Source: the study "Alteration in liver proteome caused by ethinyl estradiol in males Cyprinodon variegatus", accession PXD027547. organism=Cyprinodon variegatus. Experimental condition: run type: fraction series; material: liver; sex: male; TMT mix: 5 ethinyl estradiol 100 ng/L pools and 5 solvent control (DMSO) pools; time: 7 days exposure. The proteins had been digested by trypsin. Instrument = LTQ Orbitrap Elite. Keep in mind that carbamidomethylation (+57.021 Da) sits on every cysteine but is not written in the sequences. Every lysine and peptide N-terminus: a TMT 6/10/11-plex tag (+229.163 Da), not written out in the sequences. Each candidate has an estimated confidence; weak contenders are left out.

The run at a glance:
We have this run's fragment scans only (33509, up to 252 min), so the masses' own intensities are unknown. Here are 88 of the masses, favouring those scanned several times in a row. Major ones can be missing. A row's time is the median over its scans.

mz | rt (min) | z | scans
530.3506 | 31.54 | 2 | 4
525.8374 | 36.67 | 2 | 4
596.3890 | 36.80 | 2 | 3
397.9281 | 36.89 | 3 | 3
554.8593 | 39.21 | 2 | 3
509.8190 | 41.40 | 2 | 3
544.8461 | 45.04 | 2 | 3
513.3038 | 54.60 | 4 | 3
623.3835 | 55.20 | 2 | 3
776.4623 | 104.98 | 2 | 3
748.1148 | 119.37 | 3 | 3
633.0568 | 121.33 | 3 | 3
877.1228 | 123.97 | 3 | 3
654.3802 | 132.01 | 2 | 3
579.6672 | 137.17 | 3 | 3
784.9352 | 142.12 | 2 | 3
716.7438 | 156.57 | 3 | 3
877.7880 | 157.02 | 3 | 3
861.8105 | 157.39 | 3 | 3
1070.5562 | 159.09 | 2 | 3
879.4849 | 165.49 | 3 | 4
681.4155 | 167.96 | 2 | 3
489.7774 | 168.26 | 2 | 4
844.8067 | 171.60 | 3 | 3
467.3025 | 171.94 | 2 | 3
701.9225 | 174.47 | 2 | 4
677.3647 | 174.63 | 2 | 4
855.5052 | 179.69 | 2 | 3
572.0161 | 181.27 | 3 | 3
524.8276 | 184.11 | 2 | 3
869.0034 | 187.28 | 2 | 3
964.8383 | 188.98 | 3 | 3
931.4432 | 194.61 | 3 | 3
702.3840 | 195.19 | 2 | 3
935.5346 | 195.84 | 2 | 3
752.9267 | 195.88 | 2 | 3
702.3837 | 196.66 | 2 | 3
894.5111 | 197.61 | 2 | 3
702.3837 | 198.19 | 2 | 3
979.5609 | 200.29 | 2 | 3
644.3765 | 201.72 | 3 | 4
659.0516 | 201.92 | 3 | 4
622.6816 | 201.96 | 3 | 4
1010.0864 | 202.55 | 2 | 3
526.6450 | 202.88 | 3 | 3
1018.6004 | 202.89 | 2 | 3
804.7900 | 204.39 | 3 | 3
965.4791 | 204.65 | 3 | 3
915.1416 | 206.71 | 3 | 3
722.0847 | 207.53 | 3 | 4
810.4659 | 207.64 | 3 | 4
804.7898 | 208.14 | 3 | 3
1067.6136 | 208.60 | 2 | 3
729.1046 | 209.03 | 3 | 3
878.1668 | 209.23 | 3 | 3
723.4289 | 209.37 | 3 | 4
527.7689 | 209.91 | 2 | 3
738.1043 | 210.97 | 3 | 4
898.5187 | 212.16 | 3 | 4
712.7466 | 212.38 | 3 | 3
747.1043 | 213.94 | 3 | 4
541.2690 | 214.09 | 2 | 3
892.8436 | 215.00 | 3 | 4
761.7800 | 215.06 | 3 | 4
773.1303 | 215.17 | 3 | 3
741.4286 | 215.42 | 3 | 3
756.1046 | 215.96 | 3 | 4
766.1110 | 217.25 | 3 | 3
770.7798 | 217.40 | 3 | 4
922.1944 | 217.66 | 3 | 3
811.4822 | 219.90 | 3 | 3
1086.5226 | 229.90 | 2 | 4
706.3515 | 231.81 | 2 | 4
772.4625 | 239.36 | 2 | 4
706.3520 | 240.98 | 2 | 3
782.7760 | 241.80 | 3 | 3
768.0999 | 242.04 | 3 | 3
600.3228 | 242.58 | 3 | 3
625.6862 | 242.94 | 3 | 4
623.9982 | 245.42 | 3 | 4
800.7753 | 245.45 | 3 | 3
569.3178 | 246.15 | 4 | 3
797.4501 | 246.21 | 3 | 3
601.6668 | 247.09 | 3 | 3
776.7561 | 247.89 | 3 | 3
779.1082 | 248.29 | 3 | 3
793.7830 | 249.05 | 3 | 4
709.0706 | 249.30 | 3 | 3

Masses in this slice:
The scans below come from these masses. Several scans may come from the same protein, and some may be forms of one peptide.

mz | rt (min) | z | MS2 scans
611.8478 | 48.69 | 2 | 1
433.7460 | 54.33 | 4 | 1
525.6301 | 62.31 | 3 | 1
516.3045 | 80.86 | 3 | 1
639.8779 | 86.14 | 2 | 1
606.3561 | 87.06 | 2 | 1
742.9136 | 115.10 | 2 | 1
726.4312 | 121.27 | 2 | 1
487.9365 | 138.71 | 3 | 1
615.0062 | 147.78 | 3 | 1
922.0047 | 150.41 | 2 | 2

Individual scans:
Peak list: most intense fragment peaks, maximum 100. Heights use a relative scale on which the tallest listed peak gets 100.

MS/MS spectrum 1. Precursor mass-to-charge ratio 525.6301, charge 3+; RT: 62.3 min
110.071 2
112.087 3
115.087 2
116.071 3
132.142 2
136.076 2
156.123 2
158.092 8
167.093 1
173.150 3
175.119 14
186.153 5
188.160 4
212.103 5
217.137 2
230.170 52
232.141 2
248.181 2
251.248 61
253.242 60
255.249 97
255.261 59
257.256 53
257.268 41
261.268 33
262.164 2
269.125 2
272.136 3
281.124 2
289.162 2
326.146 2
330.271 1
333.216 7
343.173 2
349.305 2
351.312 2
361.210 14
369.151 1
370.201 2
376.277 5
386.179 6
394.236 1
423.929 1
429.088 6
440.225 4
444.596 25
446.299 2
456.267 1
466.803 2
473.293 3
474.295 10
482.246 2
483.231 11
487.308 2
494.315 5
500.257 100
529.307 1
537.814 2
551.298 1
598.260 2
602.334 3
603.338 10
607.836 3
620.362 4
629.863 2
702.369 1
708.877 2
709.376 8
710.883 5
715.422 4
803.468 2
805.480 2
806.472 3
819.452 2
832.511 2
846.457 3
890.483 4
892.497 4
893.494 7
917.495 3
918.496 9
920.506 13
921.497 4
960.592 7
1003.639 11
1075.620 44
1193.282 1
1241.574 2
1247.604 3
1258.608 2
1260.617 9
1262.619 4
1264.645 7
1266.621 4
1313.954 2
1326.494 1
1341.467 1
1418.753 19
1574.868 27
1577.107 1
Peptide matches:
- MIEKDPNGGR [99%]
Protein: Small ribosomal subunit protein eS19 (A0A3Q2EAQ2)
Ions assigned: 112.087 -> Imm-R-NH3 | 158.092 -> y1-NH3 | 175.119 -> y1 | 230.170 -> tag ion | 232.141 -> y2 | 269.125 -> int(PNG) | 272.136 -> y3-NH3 | 289.162 -> y3 | 326.146 -> int(PNGG) | 333.216 -> a1 | 361.210 -> b1 | 386.179 -> y4-NH3 | 446.299 -> a2 | 474.295 -> b2 | 483.231 -> y5-NH3 | 500.257 -> y5 | 529.307 -> b5-H2O++ | 551.298 -> y8++ | 598.260 -> y6-NH3 | 602.334 -> int(EKD) | 603.338 -> b3 | 607.836 -> y9++ | 715.422 -> int(IEKD) | 960.592 -> b4 | 1075.620 -> b5 | 1574.868 -> p

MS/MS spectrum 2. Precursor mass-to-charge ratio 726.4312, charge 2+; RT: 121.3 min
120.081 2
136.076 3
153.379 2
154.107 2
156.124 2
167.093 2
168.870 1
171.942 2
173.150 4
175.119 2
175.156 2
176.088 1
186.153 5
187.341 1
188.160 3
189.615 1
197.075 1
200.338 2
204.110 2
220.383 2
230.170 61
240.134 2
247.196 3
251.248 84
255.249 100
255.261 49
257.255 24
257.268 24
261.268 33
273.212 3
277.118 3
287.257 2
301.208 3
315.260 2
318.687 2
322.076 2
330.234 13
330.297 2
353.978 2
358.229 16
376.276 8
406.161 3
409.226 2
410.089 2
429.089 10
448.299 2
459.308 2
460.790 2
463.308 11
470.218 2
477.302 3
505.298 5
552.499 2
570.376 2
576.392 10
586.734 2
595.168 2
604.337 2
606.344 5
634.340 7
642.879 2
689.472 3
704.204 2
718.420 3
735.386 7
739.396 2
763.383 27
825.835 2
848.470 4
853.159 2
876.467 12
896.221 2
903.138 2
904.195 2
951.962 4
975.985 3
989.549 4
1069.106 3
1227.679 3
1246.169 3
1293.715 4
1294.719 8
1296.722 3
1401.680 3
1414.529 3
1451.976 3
Peptide matches:
- QFEEILSK [99%]
Protein: Glutaredoxin 3 (A0A3Q2DER2)
Ions assigned: 120.081 -> Imm-F | 230.170 -> tag ion | 330.234 -> a1 | 358.229 -> b1 | 376.276 -> y1 | 463.308 -> y2 | 477.302 -> a2 | 505.298 -> b2 | 576.392 -> y3 | 606.344 -> a3 | 634.340 -> b3 | 689.472 -> y4 | 735.386 -> a4 | 763.383 -> b4 | 848.470 -> a5 | 876.467 -> b5 | 989.549 -> b6

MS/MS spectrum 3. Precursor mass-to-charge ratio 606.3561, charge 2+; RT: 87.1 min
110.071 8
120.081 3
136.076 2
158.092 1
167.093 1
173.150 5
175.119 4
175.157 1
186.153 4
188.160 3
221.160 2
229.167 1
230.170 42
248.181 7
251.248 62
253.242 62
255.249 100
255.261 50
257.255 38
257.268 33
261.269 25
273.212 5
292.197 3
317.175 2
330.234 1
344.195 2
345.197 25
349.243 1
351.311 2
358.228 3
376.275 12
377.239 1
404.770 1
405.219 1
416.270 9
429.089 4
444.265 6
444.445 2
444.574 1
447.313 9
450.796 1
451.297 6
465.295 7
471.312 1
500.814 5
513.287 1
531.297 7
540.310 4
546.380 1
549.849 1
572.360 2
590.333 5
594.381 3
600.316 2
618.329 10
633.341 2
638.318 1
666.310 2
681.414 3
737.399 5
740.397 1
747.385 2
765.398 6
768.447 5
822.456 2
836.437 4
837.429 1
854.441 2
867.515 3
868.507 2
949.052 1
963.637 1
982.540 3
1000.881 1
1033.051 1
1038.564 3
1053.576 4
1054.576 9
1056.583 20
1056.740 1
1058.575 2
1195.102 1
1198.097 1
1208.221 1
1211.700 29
Peptide matches:
- DVSSFAK [99%]
Protein: Leukocyte receptor cluster member 4 (A0A3Q2CM73)
Ions assigned: 120.081 -> Imm-F | 230.170 -> tag ion | 345.197 -> b1 | 376.275 -> y1 | 416.270 -> a2 | 444.265 -> b2 | 447.313 -> y2 | 513.287 -> b3-H2O | 531.297 -> b3 | 590.333 -> a4 | 594.381 -> y3 | 600.316 -> b4-H2O | 618.329 -> b4 | 681.414 -> y4 | 737.399 -> a5 | 747.385 -> b5-H2O | 765.398 -> b5 | 768.447 -> y5 | 836.437 -> b6 | 867.515 -> y6 | 1211.700 -> p

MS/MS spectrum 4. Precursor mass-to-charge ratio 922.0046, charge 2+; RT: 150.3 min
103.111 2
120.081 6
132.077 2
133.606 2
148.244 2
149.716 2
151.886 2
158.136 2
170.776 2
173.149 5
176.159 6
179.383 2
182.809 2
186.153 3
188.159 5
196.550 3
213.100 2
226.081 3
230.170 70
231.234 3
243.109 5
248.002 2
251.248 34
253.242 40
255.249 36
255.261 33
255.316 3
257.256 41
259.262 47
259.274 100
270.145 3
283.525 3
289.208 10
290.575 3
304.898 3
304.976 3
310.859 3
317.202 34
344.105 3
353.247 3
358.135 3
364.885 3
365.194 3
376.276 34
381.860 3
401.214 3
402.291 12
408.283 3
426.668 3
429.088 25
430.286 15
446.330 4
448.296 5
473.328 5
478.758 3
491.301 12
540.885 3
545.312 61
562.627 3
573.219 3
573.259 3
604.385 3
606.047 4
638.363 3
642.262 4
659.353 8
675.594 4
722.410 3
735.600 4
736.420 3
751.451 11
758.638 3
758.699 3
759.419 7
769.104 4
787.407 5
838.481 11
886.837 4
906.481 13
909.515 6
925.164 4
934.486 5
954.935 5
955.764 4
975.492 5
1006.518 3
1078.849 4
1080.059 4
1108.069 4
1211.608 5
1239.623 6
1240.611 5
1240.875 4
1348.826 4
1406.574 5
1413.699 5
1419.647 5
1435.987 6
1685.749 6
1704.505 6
Peptide matches:
- SLN(deam)NQFASFIDK [99%]
Protein: Keratin, type II cytoskeletal 1 (KRT1, P04264, Homo sapiens) (or a close relative), a common contaminant
Ions assigned: 120.081 -> Imm-F | 230.170 -> tag ion | 289.208 -> a1 | 317.202 -> b1 | 358.135 -> int(N(deam)NQ) | 376.276 -> y1 | 402.291 -> a2 | 430.286 -> b2 | 491.301 -> y2 | 545.312 -> b3 | 604.385 -> y3 | 659.353 -> b4 | 751.451 -> y4 | 759.419 -> a5 | 787.407 -> b5 | 838.481 -> y5 | 906.481 -> a6 | 909.515 -> y6 | 934.486 -> b6 | 1239.623 -> b9 | 1413.699 -> y10

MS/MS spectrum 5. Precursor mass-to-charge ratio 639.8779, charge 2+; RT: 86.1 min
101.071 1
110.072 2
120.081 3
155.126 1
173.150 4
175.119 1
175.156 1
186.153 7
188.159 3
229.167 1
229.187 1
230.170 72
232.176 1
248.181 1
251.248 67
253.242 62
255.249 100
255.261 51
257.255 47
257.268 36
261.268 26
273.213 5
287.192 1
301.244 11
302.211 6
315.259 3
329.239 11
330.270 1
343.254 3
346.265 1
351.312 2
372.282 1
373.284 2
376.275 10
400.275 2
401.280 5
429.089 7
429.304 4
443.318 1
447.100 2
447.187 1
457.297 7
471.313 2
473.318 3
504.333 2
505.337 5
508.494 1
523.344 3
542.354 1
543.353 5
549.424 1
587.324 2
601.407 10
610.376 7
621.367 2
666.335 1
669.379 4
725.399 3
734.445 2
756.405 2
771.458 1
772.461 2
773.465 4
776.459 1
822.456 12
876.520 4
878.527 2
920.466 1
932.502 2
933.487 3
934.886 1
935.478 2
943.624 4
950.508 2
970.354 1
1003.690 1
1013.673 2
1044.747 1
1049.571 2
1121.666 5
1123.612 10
Peptide matches:
- VQPDSFK [90%]
Protein: Fibronectin type-III domain-containing protein 3A (A0A3Q2ECG5)
Ions assigned: 101.071 -> Imm-Q | 120.081 -> Imm-F | 230.170 -> tag ion | 301.244 -> a1 | 329.239 -> b1 | 376.275 -> y1 | 429.304 -> a2 | 457.297 -> b2 | 505.337 -> y2-H2O | 523.344 -> y2 | 610.376 -> y3 | 669.379 -> b4 | 725.399 -> y4 | 756.405 -> b5 | 822.456 -> y5 | 932.502 -> y6-H2O | 933.487 -> y6-NH3 | 950.508 -> y6

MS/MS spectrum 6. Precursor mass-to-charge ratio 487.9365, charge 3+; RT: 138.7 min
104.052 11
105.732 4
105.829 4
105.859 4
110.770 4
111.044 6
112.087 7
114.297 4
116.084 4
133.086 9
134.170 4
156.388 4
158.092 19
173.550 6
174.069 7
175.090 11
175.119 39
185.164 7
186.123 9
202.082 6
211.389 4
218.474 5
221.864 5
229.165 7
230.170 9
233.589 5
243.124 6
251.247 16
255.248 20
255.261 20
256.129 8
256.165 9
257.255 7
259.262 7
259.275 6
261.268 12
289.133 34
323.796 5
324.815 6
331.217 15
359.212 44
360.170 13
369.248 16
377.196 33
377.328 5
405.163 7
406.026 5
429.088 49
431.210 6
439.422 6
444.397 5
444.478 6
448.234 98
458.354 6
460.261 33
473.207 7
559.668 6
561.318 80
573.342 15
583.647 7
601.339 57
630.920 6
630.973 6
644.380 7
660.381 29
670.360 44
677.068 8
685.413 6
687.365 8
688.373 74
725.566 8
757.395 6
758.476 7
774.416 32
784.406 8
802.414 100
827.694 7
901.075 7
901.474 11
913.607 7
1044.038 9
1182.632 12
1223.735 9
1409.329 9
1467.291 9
Peptide matches:
- EELSNVLAAMR [99%]
Protein: 60S ribosomal protein L36 (A0A3Q2CXX2)
Ions assigned: 104.052 -> Imm-M | 112.087 -> Imm-R-NH3 | 158.092 -> y1-NH3 | 175.119 -> y1 | 202.082 -> int(SN) | 230.170 -> tag ion | 256.165 -> int(LAA) | 289.133 -> y2-NH3 | 331.217 -> a1 | 359.212 -> b1 | 360.170 -> y3-NH3 | 377.196 -> y3 | 431.210 -> y4-NH3 | 448.234 -> y4 | 460.261 -> a2 | 561.318 -> y5 | 573.342 -> a3 | 601.339 -> b3 | 660.381 -> y6 | 670.360 -> b4-H2O | 688.373 -> b4 | 757.395 -> y7-NH3 | 774.416 -> a5 | 784.406 -> b5-H2O | 802.414 -> b5 | 901.474 -> b6

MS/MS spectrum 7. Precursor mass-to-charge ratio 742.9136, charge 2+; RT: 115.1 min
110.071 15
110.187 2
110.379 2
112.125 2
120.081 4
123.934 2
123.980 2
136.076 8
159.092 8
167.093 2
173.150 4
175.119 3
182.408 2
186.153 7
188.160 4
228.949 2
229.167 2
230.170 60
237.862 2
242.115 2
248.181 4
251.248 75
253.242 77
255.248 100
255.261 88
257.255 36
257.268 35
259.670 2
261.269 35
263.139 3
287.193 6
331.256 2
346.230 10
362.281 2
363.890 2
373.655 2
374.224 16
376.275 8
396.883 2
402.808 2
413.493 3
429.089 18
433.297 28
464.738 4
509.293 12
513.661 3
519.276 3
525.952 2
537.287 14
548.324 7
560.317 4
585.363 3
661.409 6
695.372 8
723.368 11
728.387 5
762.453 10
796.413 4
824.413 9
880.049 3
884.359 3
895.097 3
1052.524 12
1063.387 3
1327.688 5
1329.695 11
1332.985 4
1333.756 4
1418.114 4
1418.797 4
Peptide matches:
- GSYWTLN(deam)GK [99%]
Protein: Basigin (A0A3Q2FJP5)
Ions assigned: 136.076 -> Imm-Y | 159.092 -> Imm-W | 230.170 -> tag ion | 287.193 -> b1 | 346.230 -> a2 | 374.224 -> b2 | 376.275 -> y1 | 433.297 -> y2 | 509.293 -> a3 | 519.276 -> b3-H2O | 537.287 -> b3 | 548.324 -> y3 | 661.409 -> y4 | 695.372 -> a4 | 723.368 -> b4 | 762.453 -> y5 | 796.413 -> a5 | 824.413 -> b5 | 1052.524 -> b7

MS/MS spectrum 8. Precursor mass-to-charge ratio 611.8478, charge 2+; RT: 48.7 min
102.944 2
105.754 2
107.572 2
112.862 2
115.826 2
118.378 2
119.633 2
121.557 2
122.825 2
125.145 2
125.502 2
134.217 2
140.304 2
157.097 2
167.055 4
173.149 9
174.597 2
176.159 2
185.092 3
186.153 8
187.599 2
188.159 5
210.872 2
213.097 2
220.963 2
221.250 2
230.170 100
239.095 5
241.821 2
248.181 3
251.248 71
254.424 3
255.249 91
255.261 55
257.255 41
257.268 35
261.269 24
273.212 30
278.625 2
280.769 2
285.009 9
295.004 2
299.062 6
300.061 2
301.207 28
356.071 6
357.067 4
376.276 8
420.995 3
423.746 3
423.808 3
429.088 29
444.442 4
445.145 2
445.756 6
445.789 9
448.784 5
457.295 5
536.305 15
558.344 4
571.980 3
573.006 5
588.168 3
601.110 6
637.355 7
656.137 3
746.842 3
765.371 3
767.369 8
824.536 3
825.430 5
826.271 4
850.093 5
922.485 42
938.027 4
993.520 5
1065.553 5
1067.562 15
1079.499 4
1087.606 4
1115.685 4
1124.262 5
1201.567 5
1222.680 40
Peptide matches:
- APSTTCK [55%]
Protein: Fibronectin type-III domain-containing protein 3A (A0A3Q2ECG5), if the peptide is right
Ions assigned: 230.170 -> tag ion | 273.212 -> a1 | 301.207 -> b1 | 376.276 -> y1 | 457.295 -> a3 | 536.305 -> y2 | 637.355 -> y3 | 825.430 -> y5 | 922.485 -> y6 | 1222.680 -> p

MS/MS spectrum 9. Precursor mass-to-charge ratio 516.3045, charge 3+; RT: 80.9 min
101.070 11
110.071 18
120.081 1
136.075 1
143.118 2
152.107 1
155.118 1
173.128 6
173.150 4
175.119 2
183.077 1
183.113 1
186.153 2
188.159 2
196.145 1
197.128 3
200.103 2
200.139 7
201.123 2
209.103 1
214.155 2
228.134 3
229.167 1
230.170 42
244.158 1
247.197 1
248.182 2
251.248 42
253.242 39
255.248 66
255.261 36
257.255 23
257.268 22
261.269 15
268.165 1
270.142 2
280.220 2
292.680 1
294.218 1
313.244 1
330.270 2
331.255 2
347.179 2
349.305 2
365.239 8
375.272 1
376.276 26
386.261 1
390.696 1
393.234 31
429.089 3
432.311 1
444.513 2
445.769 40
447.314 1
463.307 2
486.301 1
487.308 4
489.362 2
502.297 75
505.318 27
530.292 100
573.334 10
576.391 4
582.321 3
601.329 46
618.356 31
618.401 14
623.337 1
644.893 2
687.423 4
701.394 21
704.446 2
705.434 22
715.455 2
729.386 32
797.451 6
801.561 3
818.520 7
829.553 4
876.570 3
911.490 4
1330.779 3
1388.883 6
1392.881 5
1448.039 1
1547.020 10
Peptide matches:
- YHAQLSLEK [99%]
Protein: Basigin (A0A3Q2FJP5)
Ions assigned: 101.070 -> Imm-Q | 110.071 -> Imm-H | 136.075 -> Imm-Y | 173.128 -> int(LS-CO) | 183.113 -> int(LS-H2O) | 200.103 -> int(AQ) | 201.123 -> int(LS) | 209.103 -> int(HA) | 230.170 -> tag ion | 244.158 -> y2-H2O++ | 365.239 -> a1 | 376.276 -> y1 | 393.234 -> b1 | 487.308 -> y2-H2O | 502.297 -> a2 | 505.318 -> y2 | 530.292 -> b2 | 573.334 -> a3 | 601.329 -> b3 | 618.401 -> y3 | 687.423 -> y4-H2O | 701.394 -> a4 | 705.434 -> y4 | 729.386 -> b4 | 818.520 -> y5 | 911.490 -> b6-H2O

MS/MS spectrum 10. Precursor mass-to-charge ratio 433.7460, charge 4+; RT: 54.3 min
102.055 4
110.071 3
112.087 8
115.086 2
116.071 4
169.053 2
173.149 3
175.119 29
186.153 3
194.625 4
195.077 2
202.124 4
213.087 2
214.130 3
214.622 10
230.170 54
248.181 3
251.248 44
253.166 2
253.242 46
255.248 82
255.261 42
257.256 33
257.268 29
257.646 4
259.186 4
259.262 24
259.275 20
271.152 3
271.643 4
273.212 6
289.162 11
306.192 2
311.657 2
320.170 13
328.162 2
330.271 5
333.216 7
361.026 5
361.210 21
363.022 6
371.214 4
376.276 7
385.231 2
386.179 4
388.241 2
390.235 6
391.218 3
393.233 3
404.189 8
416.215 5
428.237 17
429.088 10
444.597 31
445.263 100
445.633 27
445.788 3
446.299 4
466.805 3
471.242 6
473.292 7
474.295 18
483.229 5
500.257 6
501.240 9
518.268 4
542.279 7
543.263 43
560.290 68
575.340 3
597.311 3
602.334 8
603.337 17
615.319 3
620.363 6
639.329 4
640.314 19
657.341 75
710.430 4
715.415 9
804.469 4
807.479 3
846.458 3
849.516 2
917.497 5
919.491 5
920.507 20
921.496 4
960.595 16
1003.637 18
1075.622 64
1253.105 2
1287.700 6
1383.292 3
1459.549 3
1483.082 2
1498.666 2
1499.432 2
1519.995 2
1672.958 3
Against scan 1, this peptide measures about 157.09 Da heavier. Recurring here: that scan's b1, b2, b3, b4, b5 and y1. Moved by the same mass: that scan's y5 to 657.341 (y6 here).
Peptide matches:
- MIEKDPN(deam)GGRR [99%]
Protein: Small ribosomal subunit protein eS19 (A0A3Q2EAQ2)
Ions assigned: 102.055 -> Imm-E | 112.087 -> Imm-R-NH3 | 175.119 -> y1 | 194.625 -> y3++ | 213.087 -> int(DP) | 214.130 -> int(GR) | 214.622 -> y4-NH3++ | 230.170 -> tag ion | 271.152 -> int(GGR) | 333.216 -> a1 | 361.210 -> b1 | 371.214 -> y3-NH3 | 386.179 -> int(N(deam)GGR) | 388.241 -> y3 | 428.237 -> y4-NH3 | 445.263 -> y4 | 446.299 -> a2 | 473.292 -> int(KD) | 474.295 -> b2 | 483.229 -> int(PN(deam)GGR) | 543.263 -> y5-NH3 | 560.290 -> y5 | 575.340 -> a3 | 602.334 -> int(EKD) | 603.337 -> b3 | 640.314 -> y6-NH3 | 657.341 -> y6 | 715.415 -> int(IEKD) | 960.595 -> b4 | 1075.622 -> b5 | 1287.700 -> b7

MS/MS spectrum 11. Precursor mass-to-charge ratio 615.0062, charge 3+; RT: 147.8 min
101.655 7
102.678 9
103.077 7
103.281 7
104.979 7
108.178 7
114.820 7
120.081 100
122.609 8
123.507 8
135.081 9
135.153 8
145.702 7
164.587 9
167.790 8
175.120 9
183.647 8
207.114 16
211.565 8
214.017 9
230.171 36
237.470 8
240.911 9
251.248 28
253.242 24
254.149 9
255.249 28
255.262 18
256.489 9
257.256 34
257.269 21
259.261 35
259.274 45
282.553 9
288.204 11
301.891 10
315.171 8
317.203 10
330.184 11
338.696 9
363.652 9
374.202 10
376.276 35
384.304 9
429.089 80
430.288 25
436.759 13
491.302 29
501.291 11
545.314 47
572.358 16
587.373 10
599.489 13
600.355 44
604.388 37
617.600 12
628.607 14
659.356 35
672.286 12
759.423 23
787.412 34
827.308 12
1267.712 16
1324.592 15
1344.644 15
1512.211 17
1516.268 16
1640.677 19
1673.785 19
Same neutral mass as scan 4, at another charge, but 2 min earlier. The peaks in common include scan 4's b1, b2, b3, b4, b5, y1, y2 and y3.
Peptide matches:
- SLN(deam)NQFASFIDK [98%]
Protein: Keratin, type II cytoskeletal 1 (KRT1, P04264, Homo sapiens) (or a close relative), a common contaminant
Ions assigned: 120.081 -> Imm-F | 230.171 -> tag ion | 317.203 -> b1 | 376.276 -> y1 | 430.288 -> b2 | 491.302 -> y2 | 545.314 -> b3 | 604.388 -> y3 | 659.356 -> b4 | 759.423 -> a5 | 787.412 -> b5

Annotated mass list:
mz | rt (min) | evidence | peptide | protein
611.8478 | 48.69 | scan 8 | APSTTCK (uncertain) | Fibronectin type-III domain-containing protein 3A (A0A3Q2ECG5), if the peptide is right
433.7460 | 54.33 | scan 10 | MIEKDPN(deam)GGRR | Small ribosomal subunit protein eS19 (A0A3Q2EAQ2)
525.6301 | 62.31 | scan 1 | MIEKDPNGGR | Small ribosomal subunit protein eS19 (A0A3Q2EAQ2)
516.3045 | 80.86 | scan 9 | YHAQLSLEK | Basigin (A0A3Q2FJP5)
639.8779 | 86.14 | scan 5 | VQPDSFK | Fibronectin type-III domain-containing protein 3A (A0A3Q2ECG5)
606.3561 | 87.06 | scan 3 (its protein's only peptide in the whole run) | DVSSFAK | Leukocyte receptor cluster member 4 (A0A3Q2CM73) (rests on one peptide)
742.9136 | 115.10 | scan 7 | GSYWTLN(deam)GK | Basigin (A0A3Q2FJP5)
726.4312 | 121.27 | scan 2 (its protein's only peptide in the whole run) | QFEEILSK | Glutaredoxin 3 (A0A3Q2DER2) (rests on one peptide)
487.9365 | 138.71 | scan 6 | EELSNVLAAMR | 60S ribosomal protein L36 (A0A3Q2CXX2)
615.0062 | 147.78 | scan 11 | SLN(deam)NQFASFIDK | KRT1 of Homo sapiens (or a close relative), a contaminant
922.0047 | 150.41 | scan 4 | SLN(deam)NQFASFIDK | KRT1 of Homo sapiens (or a close relative), a contaminant

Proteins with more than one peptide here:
- Scans 1 and 10: 2 peptides of Small ribosomal subunit protein eS19 (A0A3Q2EAQ2). These scans cover residues 112-122 of its 146 residues.
- Scans 7 and 9: 2 peptides of Basigin (A0A3Q2FJP5). These scans cover residues 170-178 and 190-198 of its 392 residues.